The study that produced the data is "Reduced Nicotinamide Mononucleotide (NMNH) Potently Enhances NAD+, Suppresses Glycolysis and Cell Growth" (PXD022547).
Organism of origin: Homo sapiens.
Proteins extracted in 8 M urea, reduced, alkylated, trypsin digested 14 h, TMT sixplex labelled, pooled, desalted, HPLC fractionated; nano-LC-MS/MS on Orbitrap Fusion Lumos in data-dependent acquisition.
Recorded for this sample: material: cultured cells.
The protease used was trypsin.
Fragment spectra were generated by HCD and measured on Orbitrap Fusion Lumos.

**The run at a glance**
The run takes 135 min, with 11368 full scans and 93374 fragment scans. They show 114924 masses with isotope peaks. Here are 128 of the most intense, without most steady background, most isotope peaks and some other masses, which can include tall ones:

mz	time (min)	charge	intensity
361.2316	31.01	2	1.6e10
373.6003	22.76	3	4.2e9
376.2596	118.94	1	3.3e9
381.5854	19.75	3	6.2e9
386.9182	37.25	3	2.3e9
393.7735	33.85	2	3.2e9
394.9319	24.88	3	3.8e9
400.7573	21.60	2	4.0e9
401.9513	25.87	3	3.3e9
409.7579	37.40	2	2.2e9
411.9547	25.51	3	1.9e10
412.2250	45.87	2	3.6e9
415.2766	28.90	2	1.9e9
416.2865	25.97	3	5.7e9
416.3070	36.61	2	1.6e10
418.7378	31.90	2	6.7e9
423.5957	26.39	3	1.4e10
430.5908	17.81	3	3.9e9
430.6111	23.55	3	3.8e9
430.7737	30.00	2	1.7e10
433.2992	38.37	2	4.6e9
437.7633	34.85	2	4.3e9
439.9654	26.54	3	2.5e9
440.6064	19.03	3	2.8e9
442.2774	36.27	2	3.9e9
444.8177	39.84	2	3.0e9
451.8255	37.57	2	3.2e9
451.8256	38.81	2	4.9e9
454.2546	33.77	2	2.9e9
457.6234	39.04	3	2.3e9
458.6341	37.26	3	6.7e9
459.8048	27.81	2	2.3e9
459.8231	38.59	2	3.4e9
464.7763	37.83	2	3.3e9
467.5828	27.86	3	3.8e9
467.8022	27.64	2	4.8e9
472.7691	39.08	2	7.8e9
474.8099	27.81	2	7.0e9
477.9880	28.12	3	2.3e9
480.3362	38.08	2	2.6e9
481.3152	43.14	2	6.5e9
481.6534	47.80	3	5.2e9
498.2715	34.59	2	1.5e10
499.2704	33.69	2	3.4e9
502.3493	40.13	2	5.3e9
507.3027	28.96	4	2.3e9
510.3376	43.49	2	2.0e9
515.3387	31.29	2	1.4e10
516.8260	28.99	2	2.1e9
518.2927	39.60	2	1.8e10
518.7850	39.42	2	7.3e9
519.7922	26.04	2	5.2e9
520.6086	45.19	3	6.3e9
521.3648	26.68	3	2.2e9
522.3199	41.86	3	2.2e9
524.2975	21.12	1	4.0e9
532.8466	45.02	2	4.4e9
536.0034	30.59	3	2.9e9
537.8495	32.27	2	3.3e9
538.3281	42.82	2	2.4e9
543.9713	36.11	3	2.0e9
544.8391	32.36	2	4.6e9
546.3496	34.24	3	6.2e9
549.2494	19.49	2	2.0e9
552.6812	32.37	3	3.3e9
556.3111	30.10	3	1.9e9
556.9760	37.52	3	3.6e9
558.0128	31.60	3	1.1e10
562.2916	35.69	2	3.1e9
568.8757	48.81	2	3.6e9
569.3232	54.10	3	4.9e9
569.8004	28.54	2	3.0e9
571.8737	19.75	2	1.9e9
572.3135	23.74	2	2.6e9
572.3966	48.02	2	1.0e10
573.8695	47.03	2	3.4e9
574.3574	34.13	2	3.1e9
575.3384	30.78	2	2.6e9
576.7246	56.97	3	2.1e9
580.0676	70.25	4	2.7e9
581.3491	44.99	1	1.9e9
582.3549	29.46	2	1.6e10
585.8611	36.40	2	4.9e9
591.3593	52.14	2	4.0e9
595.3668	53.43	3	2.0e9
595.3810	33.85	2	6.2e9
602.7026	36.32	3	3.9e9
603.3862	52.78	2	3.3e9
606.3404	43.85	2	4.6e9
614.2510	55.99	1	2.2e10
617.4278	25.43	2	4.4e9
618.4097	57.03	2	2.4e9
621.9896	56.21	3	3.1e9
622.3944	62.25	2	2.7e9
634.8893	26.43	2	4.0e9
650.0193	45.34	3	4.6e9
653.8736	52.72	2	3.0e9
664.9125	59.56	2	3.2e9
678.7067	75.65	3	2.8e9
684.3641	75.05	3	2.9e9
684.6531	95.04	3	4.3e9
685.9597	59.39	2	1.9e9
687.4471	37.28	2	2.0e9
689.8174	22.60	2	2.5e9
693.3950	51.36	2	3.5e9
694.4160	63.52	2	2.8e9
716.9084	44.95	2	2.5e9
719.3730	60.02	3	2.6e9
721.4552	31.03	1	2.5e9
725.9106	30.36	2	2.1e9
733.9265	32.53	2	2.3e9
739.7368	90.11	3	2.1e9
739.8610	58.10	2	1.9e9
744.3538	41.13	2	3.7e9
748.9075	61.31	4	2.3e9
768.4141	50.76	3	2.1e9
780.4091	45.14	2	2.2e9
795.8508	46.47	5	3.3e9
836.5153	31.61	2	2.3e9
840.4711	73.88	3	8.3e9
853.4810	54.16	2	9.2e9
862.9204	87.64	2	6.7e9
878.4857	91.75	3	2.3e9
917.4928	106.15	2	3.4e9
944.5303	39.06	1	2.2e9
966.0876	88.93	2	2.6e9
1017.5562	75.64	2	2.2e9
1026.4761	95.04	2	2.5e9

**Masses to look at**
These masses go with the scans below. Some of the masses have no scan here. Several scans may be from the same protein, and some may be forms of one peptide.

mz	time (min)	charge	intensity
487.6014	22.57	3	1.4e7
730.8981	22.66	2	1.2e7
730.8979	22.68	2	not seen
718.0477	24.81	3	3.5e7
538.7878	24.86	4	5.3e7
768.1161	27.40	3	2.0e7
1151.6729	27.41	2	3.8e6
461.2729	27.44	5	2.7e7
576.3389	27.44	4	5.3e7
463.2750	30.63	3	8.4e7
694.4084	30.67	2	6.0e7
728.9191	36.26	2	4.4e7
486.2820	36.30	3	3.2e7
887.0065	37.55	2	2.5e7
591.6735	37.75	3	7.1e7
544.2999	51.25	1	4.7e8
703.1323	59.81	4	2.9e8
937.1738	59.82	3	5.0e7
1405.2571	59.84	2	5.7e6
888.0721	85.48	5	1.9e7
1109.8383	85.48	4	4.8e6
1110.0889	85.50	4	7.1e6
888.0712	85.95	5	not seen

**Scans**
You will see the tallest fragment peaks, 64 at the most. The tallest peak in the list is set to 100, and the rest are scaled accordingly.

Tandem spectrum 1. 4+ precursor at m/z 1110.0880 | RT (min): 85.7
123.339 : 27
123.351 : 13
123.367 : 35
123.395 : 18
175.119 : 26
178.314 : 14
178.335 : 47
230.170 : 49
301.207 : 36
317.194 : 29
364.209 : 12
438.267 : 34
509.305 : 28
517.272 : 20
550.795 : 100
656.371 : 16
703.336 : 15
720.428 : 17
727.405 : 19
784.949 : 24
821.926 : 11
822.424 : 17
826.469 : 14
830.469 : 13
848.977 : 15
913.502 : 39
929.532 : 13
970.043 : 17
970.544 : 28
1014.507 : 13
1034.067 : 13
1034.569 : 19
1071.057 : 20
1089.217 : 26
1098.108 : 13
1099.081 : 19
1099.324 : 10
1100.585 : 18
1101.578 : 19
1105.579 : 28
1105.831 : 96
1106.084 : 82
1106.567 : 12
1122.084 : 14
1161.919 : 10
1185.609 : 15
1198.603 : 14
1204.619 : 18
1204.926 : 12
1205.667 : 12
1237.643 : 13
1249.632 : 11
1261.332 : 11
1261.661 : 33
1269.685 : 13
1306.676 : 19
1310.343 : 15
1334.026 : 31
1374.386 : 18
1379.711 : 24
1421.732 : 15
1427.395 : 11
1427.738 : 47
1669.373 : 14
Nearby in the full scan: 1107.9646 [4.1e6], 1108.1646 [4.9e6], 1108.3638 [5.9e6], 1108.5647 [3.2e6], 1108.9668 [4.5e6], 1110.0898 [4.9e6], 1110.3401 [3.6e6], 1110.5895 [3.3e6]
Likeliest peptide: [TMT6plex]-AHAFAVQQK[TMT6plex]EQELQQTLQQEQSVLDQLRGEAEAAR at M+1
Chance of being right: 98%
Source protein: Plectin (PLEC, Q15149)
Peak annotations:
mz,ion
175.119,y1
230.170,whole tag
301.207,b1
317.194,y3
364.209,b5(2+)
438.267,b2
509.305,b3
517.272,y5
550.795,y10(2+)
656.371,b4
703.336,y7
720.428,b9(2+)
727.405,b5
784.949,b10(2+)
821.926,y15(2+)
822.424,y15(2+) isotope
826.469,b6
848.977,b11(2+)
913.502,b12(2+)
970.043,b13(2+)
970.544,b13(2+) isotope
1014.507,y18(2+)
1034.067,b14(2+)
1034.569,b14(2+) isotope
1071.057,y19(2+)
1098.108,b15(2+)
1100.585,y10
1105.579,precursor-17(4+)
1105.831,precursor-17(4+) isotope
1106.084,precursor-17(4+) 2nd isotope
1185.609,y21(2+)
1249.632,y22(2+)
1427.738,y13
1669.373,y27-17(2+)

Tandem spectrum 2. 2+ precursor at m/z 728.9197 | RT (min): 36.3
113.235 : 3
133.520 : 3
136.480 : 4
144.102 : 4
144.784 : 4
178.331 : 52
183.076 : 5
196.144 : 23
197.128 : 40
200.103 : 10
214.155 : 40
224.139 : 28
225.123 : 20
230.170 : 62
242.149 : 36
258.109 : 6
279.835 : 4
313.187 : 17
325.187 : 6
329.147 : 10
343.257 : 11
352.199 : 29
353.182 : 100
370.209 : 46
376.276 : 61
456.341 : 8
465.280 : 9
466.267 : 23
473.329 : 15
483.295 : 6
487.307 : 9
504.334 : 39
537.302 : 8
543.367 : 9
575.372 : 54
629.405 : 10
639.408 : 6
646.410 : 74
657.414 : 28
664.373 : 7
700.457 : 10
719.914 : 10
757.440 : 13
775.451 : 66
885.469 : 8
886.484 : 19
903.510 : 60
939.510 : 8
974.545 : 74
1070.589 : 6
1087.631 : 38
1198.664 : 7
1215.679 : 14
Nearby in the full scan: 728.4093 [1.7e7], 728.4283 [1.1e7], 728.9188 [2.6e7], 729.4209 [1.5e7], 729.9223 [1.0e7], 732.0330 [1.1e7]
Likeliest peptide: QLQLAQEAAQK[TMT6plex]
Chance of being right: 99%
Source protein: Plectin (PLEC, Q15149)
Peak annotations:
mz,ion
200.103,int(AQ)
214.155,a2
224.139,b2-18
225.123,b2-17
230.170,whole tag
242.149,b2
258.109,int(QE)
313.187,int(QLA)
329.147,int(AQE)
352.199,b3-18
353.182,b3-17
370.209,b3
376.276,y1
465.280,b4-18
466.267,b4-17
483.295,b4
487.307,y2-17
504.334,y2
537.302,b5-17
575.372,y3
646.410,y4
664.373,b6-18
719.914,precursor-18(2+)
757.440,y5-18
775.451,y5
886.484,y6-17
903.510,y6
974.545,y7
1087.631,y8
1198.664,y9-17
1215.679,y9

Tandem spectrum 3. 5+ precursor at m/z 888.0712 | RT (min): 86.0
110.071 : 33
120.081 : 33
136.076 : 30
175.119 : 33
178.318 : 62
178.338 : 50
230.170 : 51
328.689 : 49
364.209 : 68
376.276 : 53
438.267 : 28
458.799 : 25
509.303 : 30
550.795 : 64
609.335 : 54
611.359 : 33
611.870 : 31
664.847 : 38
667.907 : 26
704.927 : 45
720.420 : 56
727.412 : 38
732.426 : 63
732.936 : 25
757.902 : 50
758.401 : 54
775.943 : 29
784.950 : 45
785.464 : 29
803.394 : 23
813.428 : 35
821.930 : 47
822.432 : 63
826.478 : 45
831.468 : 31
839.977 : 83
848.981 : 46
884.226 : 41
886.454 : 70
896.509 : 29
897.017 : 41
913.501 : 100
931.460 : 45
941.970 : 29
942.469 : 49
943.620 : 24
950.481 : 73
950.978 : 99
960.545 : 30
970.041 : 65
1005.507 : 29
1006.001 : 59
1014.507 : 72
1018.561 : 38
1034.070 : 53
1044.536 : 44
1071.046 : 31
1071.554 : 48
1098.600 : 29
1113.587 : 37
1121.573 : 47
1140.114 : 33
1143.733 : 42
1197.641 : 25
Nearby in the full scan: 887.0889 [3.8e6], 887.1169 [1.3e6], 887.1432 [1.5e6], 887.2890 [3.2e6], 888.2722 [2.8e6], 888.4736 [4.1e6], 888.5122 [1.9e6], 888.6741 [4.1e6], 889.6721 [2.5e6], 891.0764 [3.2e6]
Likeliest peptide: [TMT6plex]-AHAFAVQQK[TMT6plex]EQELQQTLQQEQSVLDQLRGEAEAAR
Chance of being right: 99%
Source protein: Plectin (PLEC, Q15149)
Peak annotations:
mz,ion
110.071,imm H
120.081,imm F
175.119,y1
230.170,whole tag
328.689,b4(2+)
364.209,b5(2+)
438.267,b2
509.303,b3
550.795,y10(2+)
609.335,b12(3+)
664.847,y12(2+)
720.420,b9(2+)
727.412,b5
757.902,y14(2+)
758.401,y14(2+) isotope
775.943,b10-18(2+)
784.950,b10(2+)
821.930,y15(2+)
822.432,y15(2+) isotope
826.478,b6
839.977,b11-18(2+)
848.981,b11(2+)
886.454,y16(2+)
913.501,b12(2+)
941.970,y17-17(2+)
942.469,y17-17(2+) isotope
950.481,y17(2+)
950.978,y17(2+) isotope
970.041,b13(2+)
1005.507,y18-18(2+)
1006.001,y18-17(2+)
1014.507,y18(2+)
1034.070,b14(2+)
1071.046,y19(2+)
1071.554,y19(2+) isotope
1121.573,y20(2+)
1140.114,b16-17(2+)

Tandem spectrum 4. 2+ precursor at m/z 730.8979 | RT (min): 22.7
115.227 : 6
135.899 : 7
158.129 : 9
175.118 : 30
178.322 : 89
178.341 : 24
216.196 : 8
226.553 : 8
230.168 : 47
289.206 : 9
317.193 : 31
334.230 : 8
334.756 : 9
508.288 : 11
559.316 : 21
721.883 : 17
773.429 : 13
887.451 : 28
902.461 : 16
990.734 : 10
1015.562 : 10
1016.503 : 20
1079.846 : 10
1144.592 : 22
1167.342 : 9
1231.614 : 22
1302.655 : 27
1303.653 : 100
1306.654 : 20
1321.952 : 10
Likeliest peptide: SK[TMT6plex]EQAELEAAR
Chance of being right: 99%
Source protein: Plectin (PLEC, Q15149)
Peak annotations:
mz,ion
175.118,y1
230.168,whole tag
317.193,y3
508.288,b7(2+)
559.316,y5
721.883,precursor-18(2+)
773.429,b5
887.451,y8
902.461,b6
1015.562,b7
1016.503,y9
1144.592,b8

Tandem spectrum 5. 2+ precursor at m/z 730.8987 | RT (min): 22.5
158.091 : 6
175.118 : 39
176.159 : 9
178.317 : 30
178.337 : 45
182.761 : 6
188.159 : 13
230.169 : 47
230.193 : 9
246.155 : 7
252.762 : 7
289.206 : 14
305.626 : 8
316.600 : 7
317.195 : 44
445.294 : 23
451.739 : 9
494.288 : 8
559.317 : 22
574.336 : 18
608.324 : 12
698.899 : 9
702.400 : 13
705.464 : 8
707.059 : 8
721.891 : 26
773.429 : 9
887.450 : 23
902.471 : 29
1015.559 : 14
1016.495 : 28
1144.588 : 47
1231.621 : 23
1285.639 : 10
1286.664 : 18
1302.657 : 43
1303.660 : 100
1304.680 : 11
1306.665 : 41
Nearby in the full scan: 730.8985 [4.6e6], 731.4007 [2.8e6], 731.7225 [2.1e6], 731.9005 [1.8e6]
Same precursor as scan 4 and at about the same time. Recurring here: scan 4's b6, b7, b8, y1, y3, y5, y8 and y9.
Likeliest peptide: SK[TMT6plex]EQAELEAAR
Chance of being right: 99%
Source protein: Plectin (PLEC, Q15149)
Peak annotations:
mz,ion
158.091,y1-17
175.118,y1
230.169,whole tag
246.155,y2
317.195,y3
445.294,b2
451.739,b6(2+)
559.317,y5
574.336,b3
608.324,b9(2+)
702.400,b4
721.891,precursor-18(2+)
773.429,b5
887.450,y8
902.471,b6
1015.559,b7
1016.495,y9
1144.588,b8
1286.664,b10

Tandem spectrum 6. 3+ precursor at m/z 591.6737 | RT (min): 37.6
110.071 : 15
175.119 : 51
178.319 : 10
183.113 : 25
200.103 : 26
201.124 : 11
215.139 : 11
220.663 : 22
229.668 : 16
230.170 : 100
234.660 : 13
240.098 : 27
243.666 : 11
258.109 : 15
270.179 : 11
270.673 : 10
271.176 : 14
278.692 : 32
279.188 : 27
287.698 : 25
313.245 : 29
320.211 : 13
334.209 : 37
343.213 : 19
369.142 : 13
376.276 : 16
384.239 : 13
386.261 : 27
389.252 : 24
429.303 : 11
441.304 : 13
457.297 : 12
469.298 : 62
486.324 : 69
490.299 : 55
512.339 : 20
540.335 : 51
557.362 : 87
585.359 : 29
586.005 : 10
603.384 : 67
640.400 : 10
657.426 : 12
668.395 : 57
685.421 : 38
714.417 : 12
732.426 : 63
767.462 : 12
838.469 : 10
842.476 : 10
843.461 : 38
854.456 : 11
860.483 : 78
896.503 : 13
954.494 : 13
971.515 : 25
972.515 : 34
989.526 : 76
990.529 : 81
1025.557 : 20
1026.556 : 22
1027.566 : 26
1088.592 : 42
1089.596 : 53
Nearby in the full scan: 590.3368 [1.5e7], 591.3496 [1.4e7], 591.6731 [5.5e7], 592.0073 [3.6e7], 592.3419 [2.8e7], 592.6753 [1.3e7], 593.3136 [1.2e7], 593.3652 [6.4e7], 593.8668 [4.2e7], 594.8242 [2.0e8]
Likeliest peptide: QK[TMT6plex]AQVEQELTTLR
Chance of being right: 99%
Source protein: Plectin (PLEC, Q15149)
Peak annotations:
mz,ion
175.119,y1
200.103,int(AQ)
215.139,int(LT)
230.170,whole tag
234.660,b2-18(2+)
240.098,int(EQ-18)
243.666,b2(2+)
258.109,int(EQ)
270.179,b3-18(2+)
270.673,b3-17(2+)
271.176,y2-17
279.188,b3(2+)
334.209,b4-18(2+)
343.213,b4(2+)
384.239,b5-17(2+)
389.252,y3
429.303,int(K[TMT6plex]A)
469.298,b2-17
486.324,b2
490.299,y4
540.335,b3-17
557.362,b3
586.005,precursor-17(3+)
603.384,y5
657.426,a4
668.395,b4-17
685.421,b4
714.417,y6-18
732.426,y6
767.462,b5-17
842.476,y7-18
843.461,y7-17
860.483,y7
896.503,b6-17
971.515,y8-18
989.526,y8
990.529,y8 isotope
1088.592,y9
1089.596,y9 isotope

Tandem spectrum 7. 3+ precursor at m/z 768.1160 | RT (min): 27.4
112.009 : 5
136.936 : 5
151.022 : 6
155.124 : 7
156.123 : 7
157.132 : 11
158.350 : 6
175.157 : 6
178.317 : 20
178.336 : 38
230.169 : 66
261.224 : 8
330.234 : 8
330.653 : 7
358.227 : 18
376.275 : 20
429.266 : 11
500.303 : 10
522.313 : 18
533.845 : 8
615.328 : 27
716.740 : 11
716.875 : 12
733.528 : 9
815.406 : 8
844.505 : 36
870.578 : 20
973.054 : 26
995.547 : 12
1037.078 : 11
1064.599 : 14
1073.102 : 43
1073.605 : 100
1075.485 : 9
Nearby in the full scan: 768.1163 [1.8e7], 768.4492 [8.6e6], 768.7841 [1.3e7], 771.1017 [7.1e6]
Likeliest peptide: [TMT6plex]-QAADAEMEK[TMT6plex]HK[TMT6plex]K[TMT6plex]
Chance of being right: 99%
Source protein: Plectin (PLEC, Q15149)
Peak annotations:
mz,ion
230.169,whole tag
330.234,a1
358.227,b1
376.275,y1
429.266,b2
500.303,b3
615.328,b4
716.875,b9(2+)
733.528,y2
815.406,b6
844.505,y8(2+)
870.578,y3
973.054,y11(2+)
1075.485,b8

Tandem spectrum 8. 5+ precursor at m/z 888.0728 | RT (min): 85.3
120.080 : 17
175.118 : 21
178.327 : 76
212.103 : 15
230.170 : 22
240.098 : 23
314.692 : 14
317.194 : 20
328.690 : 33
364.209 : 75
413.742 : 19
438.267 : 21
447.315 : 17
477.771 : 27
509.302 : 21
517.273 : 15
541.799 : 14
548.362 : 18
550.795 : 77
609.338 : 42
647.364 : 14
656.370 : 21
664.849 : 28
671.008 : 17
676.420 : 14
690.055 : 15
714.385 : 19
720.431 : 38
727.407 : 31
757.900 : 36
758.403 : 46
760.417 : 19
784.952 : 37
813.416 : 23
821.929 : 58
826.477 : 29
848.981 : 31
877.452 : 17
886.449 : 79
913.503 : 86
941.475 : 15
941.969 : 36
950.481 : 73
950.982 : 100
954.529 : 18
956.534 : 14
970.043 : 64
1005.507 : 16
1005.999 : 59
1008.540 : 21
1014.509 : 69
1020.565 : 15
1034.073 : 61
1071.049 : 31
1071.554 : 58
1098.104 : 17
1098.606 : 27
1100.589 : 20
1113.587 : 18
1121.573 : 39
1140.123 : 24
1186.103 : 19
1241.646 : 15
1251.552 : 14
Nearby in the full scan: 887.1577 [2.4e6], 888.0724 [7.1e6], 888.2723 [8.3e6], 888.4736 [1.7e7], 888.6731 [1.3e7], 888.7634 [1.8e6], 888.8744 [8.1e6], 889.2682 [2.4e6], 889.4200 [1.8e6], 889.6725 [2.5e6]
The same precursor as scan 3. Shared peaks include that scan's y12(2+), y14(2+), y15(2+), y16(2+), y17(2+), y18(2+), y19(2+) and y20(2+).
Likeliest peptide: [TMT6plex]-AHAFAVQQK[TMT6plex]EQELQQTLQQEQSVLDQLRGEAEAAR
Chance of being right: 99%
Source protein: Plectin (PLEC, Q15149)
Peak annotations:
mz,ion
120.080,imm F
175.118,y1
230.170,whole tag
317.194,y3
328.690,b4(2+)
364.209,b5(2+)
413.742,b6(2+)
438.267,b2
477.771,b7(2+)
509.302,b3
517.273,y5
541.799,b8(2+)
550.795,y10(2+)
609.338,b12(3+)
656.370,b4
664.849,y12(2+)
714.385,y13(2+)
720.431,b9(2+)
727.407,b5
757.900,y14(2+)
758.403,y14(2+) isotope
784.952,b10(2+)
813.416,y15-17(2+)
821.929,y15(2+)
826.477,b6
848.981,b11(2+)
877.452,y16-18(2+)
886.449,y16(2+)
913.503,b12(2+)
941.475,y17-18(2+)
941.969,y17-17(2+)
950.481,y17(2+)
950.982,y17(2+) isotope
954.529,b7
970.043,b13(2+)
1005.507,y18-18(2+)
1005.999,y18-17(2+)
1014.509,y18(2+)
1034.073,b14(2+)
1071.049,y19(2+)
1071.554,y19(2+) isotope
1098.104,b15(2+)
1098.606,b15(2+) isotope
1100.589,y10
1121.573,y20(2+)
1140.123,b16-17(2+)

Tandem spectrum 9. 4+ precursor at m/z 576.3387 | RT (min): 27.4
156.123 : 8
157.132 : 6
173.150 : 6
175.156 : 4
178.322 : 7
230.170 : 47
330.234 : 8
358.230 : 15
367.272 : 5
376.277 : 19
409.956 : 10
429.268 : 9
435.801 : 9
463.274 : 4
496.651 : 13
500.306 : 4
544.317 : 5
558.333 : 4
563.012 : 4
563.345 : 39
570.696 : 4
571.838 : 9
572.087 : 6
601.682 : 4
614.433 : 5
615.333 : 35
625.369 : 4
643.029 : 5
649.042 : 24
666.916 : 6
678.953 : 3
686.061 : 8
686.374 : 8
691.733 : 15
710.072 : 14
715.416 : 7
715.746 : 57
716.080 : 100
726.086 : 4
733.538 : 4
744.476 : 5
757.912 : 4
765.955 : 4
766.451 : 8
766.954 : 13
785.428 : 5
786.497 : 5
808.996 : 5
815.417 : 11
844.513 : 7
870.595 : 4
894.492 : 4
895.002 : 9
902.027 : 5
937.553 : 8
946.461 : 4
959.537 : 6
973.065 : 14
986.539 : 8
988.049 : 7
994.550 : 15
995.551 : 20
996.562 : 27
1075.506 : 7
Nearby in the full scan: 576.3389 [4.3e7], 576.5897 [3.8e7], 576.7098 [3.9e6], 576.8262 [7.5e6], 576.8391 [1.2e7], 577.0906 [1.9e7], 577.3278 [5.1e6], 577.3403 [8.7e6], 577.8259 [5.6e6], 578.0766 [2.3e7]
Same neutral mass as scan 7, in a different charge state and at about the same time. Shared peaks include that scan's b4, b6, b8, y1, y2, y3, y8(2+) and y11(2+).
Likeliest peptide: [TMT6plex]-QAADAEMEK[TMT6plex]HK[TMT6plex]K[TMT6plex]
Chance of being right: 99%
Source protein: Plectin (PLEC, Q15149)
Peak annotations:
mz,ion
230.170,whole tag
330.234,a1
358.230,b1
367.272,y2(2+)
376.277,y1
409.956,y4(3+)
429.268,b2
435.801,y3(2+)
496.651,y6(3+)
500.306,b3
563.345,y8(3+)
571.838,precursor-18(4+)
572.087,precursor-17(4+)
601.682,y9(3+)
614.433,y4(2+)
615.333,b4
625.369,y10(3+)
643.029,b11(3+)
649.042,y11(3+)
678.953,y5(2+)
686.374,b5
733.538,y2
744.476,y6(2+)
808.996,y7(2+)
815.417,b6
844.513,y8(2+)
870.595,y3
902.027,y9(2+)
937.553,y10(2+)
946.461,b7
973.065,y11(2+)
1075.506,b8

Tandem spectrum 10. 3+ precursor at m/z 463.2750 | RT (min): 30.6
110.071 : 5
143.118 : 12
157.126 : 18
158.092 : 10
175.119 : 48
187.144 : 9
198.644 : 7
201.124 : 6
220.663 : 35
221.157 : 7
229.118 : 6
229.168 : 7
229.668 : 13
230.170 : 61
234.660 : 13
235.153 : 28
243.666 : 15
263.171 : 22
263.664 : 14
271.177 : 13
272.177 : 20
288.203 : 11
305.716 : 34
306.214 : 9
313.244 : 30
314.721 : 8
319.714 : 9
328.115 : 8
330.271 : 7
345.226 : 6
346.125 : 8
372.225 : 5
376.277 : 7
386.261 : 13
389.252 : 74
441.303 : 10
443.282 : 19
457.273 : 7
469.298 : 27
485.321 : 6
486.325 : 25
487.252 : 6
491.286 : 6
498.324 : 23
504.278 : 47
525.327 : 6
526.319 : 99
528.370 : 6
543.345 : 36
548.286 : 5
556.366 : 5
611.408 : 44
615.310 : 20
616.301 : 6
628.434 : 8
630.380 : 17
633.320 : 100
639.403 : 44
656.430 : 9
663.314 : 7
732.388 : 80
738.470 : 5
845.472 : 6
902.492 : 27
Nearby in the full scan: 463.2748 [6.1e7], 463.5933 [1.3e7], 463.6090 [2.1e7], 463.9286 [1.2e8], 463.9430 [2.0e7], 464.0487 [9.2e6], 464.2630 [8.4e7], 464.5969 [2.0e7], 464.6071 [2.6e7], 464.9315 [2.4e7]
Likeliest peptide: QK[TMT6plex]GLVEDTLR
Chance of being right: 99%
Source protein: Plectin (PLEC, Q15149)
Peak annotations:
mz,ion
158.092,y1-17
175.119,y1
201.124,int(VE-28)
229.118,int(VE)
230.170,whole tag
234.660,b2-18(2+)
235.153,b2-17(2+)
243.666,b2(2+)
263.171,b3-18(2+)
263.664,b3-17(2+)
271.177,y2-17
272.177,b3(2+)
288.203,y2
319.714,b4-18(2+)
328.115,int(EDT-18)
346.125,int(EDT)
372.225,y3-17
389.252,y3
457.273,precursor-18(3+)
469.298,b2-17
486.325,b2
487.252,y4-17
491.286,b7-18(2+)
504.278,y4
526.319,b3-17
528.370,int(K[TMT6plex]GL)
543.345,b3
615.310,y5-18
628.434,a4
630.380,y9(2+)
633.320,y5
639.403,b4-17
656.430,b4
732.388,y6
738.470,b5-17
845.472,y7
902.492,y8

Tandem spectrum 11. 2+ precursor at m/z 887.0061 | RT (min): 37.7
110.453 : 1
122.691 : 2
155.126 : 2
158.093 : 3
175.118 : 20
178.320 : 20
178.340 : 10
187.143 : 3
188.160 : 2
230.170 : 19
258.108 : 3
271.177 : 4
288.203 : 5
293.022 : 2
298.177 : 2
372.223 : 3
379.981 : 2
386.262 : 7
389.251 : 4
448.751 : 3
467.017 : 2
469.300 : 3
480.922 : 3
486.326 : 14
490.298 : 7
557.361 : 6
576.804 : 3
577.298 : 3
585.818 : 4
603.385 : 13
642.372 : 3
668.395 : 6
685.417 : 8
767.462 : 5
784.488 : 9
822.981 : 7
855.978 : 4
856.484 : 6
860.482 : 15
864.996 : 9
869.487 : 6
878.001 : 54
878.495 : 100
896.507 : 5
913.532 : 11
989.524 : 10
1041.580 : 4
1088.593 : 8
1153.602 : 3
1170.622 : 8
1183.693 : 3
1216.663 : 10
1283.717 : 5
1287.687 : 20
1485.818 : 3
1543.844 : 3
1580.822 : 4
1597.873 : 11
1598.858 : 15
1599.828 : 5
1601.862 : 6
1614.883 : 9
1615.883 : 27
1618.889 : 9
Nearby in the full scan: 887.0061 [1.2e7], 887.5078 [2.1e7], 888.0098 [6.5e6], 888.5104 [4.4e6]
Same neutral mass as scan 6, at another charge and at about the same time. Recurring here: scan 6's b4, y1, y3, y4, y5, y7, y8 and y9.
Likeliest peptide: QK[TMT6plex]AQVEQELTTLR
Chance of being right: 99%
Source protein: Plectin (PLEC, Q15149)
Peak annotations:
mz,ion
158.093,y1-17
175.118,y1
230.170,whole tag
258.108,int(EQ)
271.177,y2-17
288.203,y2
372.223,y3-17
389.251,y3
448.751,b6-17(2+)
469.300,b2-17
486.326,b2
490.298,y4
557.361,b3
576.804,b8-18(2+)
577.298,b8-17(2+)
585.818,b8(2+)
603.385,y5
642.372,b9(2+)
668.395,b4-17
685.417,b4
767.462,b5-17
784.488,b5
822.981,y12(2+)
860.482,y7
878.001,precursor-18(2+)
878.495,precursor-17(2+)
896.507,b6-17
913.532,b6
989.524,y8
1041.580,b7
1088.593,y9
1153.602,b8-17
1170.622,b8
1216.663,y10
1283.717,b9
1287.687,y11
1485.818,b11

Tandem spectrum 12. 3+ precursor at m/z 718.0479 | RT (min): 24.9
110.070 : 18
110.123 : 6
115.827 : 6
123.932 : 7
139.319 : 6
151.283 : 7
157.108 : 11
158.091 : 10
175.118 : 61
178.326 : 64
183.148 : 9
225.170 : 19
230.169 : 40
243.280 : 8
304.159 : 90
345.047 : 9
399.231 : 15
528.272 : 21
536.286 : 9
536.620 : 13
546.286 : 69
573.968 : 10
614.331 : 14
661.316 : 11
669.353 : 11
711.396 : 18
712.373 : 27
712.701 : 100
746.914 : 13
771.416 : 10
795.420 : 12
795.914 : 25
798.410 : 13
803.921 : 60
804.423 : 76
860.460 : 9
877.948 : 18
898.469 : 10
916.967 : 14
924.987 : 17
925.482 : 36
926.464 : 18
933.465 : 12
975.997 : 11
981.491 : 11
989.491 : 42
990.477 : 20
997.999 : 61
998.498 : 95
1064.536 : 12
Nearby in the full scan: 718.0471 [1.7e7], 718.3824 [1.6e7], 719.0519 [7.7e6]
Likeliest peptide: RLEEQAAQHK[TMT6plex]ADIEER
Chance of being right: 99%
Source protein: Plectin (PLEC, Q15149)
Peak annotations:
mz,ion
110.070,imm H
157.108,y1-18
158.091,y1-17
175.118,y1
230.169,whole tag
304.159,y2
399.231,b3
528.272,b4
546.286,y4
661.316,y5
669.353,y9-17(2+)
712.373,precursor-17(3+)
795.420,b12-17(2+)
798.410,b7
803.921,b12(2+)
804.423,y12-17(2+)
860.460,b13(2+)
898.469,a8
924.987,b14(2+)
925.482,b14(2+) isotope
926.464,b8
933.465,y14-17(2+)
989.491,b15(2+)
998.498,y15(2+)

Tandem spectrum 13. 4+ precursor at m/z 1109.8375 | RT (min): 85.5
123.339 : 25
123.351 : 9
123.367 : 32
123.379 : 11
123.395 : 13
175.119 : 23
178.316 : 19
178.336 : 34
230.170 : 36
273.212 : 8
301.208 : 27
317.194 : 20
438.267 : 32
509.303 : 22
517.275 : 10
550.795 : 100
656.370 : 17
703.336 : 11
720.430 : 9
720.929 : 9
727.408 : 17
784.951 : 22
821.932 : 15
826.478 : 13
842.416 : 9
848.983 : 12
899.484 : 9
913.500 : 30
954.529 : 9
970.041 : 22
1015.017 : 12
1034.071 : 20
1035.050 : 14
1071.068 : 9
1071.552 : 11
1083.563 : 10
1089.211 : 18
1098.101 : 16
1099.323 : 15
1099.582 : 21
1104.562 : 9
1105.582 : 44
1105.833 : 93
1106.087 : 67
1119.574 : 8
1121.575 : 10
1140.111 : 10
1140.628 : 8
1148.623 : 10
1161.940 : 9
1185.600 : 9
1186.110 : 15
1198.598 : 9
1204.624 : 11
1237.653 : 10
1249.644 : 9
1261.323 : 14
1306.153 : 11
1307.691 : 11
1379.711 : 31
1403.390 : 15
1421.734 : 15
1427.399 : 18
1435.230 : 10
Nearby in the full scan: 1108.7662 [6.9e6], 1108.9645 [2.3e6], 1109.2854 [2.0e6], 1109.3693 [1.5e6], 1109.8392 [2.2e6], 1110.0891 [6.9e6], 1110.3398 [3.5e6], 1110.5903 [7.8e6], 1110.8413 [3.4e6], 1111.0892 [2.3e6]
The same neutral mass as scan 3, in a different charge state and at about the same time. Recurring here: that scan's b11(2+), b12(2+), b13(2+), b14(2+), y1, y10(2+), y15(2+) and y20(2+).
Likeliest peptide: [TMT6plex]-AHAFAVQQK[TMT6plex]EQELQQTLQQEQSVLDQLRGEAEAAR
Chance of being right: 99%
Source protein: Plectin (PLEC, Q15149)
Peak annotations:
mz,ion
175.119,y1
230.170,whole tag
273.212,a1
301.208,b1
317.194,y3
438.267,b2
509.303,b3
517.275,y5
550.795,y10(2+)
656.370,b4
703.336,y7
720.430,b9(2+)
720.929,b9(2+) isotope
727.408,b5
784.951,b10(2+)
821.932,y15(2+)
826.478,b6
842.416,y8-17
848.983,b11(2+)
913.500,b12(2+)
954.529,b7
970.041,b13(2+)
1034.071,b14(2+)
1083.563,y10-17
1098.101,b15(2+)
1105.582,precursor-17(4+)
1105.833,precursor-17(4+) isotope
1106.087,precursor-17(4+) 2nd isotope
1121.575,y20(2+)
1140.111,b16-17(2+)
1148.623,b16(2+)
1185.600,y21(2+)
1186.110,y21(2+) isotope
1198.598,y11-17
1249.644,y22(2+)

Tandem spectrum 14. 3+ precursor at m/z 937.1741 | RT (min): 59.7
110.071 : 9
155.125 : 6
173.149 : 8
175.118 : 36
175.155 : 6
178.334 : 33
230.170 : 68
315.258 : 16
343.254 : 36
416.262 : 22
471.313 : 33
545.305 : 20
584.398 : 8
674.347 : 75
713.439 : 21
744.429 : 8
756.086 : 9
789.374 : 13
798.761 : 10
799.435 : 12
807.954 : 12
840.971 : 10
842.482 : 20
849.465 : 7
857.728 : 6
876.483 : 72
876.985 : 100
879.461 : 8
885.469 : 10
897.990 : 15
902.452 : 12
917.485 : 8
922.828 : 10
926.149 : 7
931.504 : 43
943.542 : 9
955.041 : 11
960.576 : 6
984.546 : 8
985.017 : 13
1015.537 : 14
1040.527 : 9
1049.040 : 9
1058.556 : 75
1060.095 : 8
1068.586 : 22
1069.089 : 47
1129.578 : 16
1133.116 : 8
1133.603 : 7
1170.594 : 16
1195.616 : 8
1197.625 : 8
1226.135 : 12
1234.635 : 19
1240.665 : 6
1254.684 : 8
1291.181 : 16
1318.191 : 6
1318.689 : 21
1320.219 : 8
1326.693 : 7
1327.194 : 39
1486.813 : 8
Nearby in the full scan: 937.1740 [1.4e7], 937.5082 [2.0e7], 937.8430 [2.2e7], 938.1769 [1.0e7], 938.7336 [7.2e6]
Likeliest peptide: [TMT6plex]-LQLEETDHQK[TMT6plex]NLLDEELQR
Chance of being right: 99%
Source protein: Plectin (PLEC, Q15149)
Peak annotations:
mz,ion
110.071,imm H
175.118,y1
230.170,whole tag
315.258,a1
343.254,b1
416.262,y3
471.313,b2
545.305,y4
584.398,b3
674.347,y5
713.439,b4
789.374,y6
799.435,y11-17(2+)
807.954,y11(2+)
840.971,b10(2+)
842.482,b5
876.483,y12(2+)
876.985,y12(2+) isotope
897.990,b11(2+)
902.452,y7
931.504,precursor-17(3+)
1015.537,y8
1049.040,y15(2+)
1058.556,b7
1068.586,b14(2+)
1069.089,b14(2+) isotope
1129.578,y9
1133.116,b15(2+)
1195.616,b8
1197.625,b16(2+)
1318.191,b18(2+)

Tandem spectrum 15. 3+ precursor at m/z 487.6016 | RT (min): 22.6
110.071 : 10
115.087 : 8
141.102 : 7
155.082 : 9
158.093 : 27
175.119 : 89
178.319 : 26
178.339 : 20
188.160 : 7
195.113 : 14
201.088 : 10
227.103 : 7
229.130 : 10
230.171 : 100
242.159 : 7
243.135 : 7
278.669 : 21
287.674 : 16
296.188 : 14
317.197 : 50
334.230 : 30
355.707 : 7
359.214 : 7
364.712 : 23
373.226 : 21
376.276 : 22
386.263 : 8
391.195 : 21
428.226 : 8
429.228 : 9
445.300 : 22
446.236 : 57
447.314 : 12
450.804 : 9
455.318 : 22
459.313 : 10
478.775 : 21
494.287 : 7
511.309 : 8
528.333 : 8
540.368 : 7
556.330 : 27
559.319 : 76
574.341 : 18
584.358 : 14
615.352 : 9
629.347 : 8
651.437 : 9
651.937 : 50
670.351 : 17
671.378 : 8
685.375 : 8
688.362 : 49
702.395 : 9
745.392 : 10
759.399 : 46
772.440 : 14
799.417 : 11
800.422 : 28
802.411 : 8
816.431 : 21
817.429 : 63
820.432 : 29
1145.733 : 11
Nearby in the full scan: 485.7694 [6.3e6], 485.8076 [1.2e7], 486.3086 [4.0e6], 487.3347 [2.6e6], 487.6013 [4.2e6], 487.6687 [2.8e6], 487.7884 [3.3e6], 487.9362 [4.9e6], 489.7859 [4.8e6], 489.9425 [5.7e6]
The same neutral mass as scan 5, at another charge and at about the same time. Shared peaks include scan 5's b2, b3, b4, y1, y3 and y5.
Likeliest peptide: SK[TMT6plex]EQAELEAAR
Chance of being right: 99%
Source protein: Plectin (PLEC, Q15149)
Peak annotations:
mz,ion
158.093,y1-17
175.119,y1
201.088,int(AE)
229.130,y2-17
230.171,whole tag
243.135,int(EL)
278.669,b3-18(2+)
287.674,b3(2+)
317.197,y3
428.226,y4-18
445.300,b2
446.236,y4
556.330,b3-18
559.319,y5
574.341,b3
670.351,y6-18
685.375,b4-17
688.362,y6
702.395,b4
759.399,y7

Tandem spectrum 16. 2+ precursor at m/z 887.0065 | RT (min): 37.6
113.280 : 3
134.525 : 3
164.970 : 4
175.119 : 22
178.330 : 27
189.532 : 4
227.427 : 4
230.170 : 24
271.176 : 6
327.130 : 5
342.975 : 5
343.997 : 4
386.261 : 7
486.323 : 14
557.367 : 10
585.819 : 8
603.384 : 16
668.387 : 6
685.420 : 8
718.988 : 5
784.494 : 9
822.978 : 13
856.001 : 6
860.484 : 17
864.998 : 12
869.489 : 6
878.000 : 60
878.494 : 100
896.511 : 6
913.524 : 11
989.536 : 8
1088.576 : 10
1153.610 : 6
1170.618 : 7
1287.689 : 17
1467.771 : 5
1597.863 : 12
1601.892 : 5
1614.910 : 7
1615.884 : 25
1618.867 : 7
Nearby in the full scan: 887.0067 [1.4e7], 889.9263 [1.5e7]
Same precursor as scan 11 and at about the same time. Recurring here: scan 11's b8, b8(2+), y1, y5, y7, y8, y11 and y12(2+).
Likeliest peptide: QK[TMT6plex]AQVEQELTTLR
Chance of being right: 99%
Source protein: Plectin (PLEC, Q15149)
Peak annotations:
mz,ion
175.119,y1
230.170,whole tag
271.176,y2-17
486.323,b2
557.367,b3
585.819,b8(2+)
603.384,y5
668.387,b4-17
685.420,b4
784.494,b5
822.978,y12(2+)
860.484,y7
878.000,precursor-18(2+)
878.494,precursor-17(2+)
896.511,b6-17
913.524,b6
989.536,y8
1153.610,b8-17
1170.618,b8
1287.689,y11

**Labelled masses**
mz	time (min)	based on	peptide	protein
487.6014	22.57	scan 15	SK[TMT6plex]EQAELEAAR	PLEC
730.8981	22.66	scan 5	SK[TMT6plex]EQAELEAAR	PLEC
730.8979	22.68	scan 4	SK[TMT6plex]EQAELEAAR	PLEC
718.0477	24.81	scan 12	RLEEQAAQHK[TMT6plex]ADIEER	PLEC
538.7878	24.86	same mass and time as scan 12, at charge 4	RLEEQAAQHK[TMT6plex]ADIEER	PLEC
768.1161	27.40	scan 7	[TMT6plex]-QAADAEMEK[TMT6plex]HK[TMT6plex]K[TMT6plex]	PLEC
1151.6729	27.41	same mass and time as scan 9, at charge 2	[TMT6plex]-QAADAEMEK[TMT6plex]HK[TMT6plex]K[TMT6plex]	PLEC
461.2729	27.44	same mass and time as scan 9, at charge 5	[TMT6plex]-QAADAEMEK[TMT6plex]HK[TMT6plex]K[TMT6plex]	PLEC
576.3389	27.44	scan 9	[TMT6plex]-QAADAEMEK[TMT6plex]HK[TMT6plex]K[TMT6plex]	PLEC
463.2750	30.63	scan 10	QK[TMT6plex]GLVEDTLR	PLEC
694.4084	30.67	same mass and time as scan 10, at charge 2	QK[TMT6plex]GLVEDTLR	PLEC
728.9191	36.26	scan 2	QLQLAQEAAQK[TMT6plex]	PLEC
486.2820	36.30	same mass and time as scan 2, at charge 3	QLQLAQEAAQK[TMT6plex]	PLEC
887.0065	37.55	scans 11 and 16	QK[TMT6plex]AQVEQELTTLR	PLEC
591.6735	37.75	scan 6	QK[TMT6plex]AQVEQELTTLR	PLEC
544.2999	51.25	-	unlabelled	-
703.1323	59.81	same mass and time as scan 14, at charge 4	[TMT6plex]-LQLEETDHQK[TMT6plex]NLLDEELQR	PLEC
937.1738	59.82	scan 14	[TMT6plex]-LQLEETDHQK[TMT6plex]NLLDEELQR	PLEC
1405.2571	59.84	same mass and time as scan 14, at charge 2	[TMT6plex]-LQLEETDHQK[TMT6plex]NLLDEELQR	PLEC
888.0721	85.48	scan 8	[TMT6plex]-AHAFAVQQK[TMT6plex]EQELQQTLQQEQSVLDQLRGEAEAAR	PLEC
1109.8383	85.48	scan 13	[TMT6plex]-AHAFAVQQK[TMT6plex]EQELQQTLQQEQSVLDQLRGEAEAAR	PLEC
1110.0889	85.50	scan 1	[TMT6plex]-AHAFAVQQK[TMT6plex]EQELQQTLQQEQSVLDQLRGEAEAAR at M+1	PLEC
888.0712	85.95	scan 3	[TMT6plex]-AHAFAVQQK[TMT6plex]EQELQQTLQQEQSVLDQLRGEAEAAR	PLEC

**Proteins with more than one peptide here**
- Scans 1, 2, 3, 4, 5, 6, 7, 8, 9, 10, 11, 12, 13, 14, 15 and 16: 8 peptides of Plectin (PLEC, Q15149). These scans cover residues 2016-2031, 2046-2055, 2098-2108, 2172-2182, 2190-2224, 2298-2309 and 2317-2348 of its 4684 residues.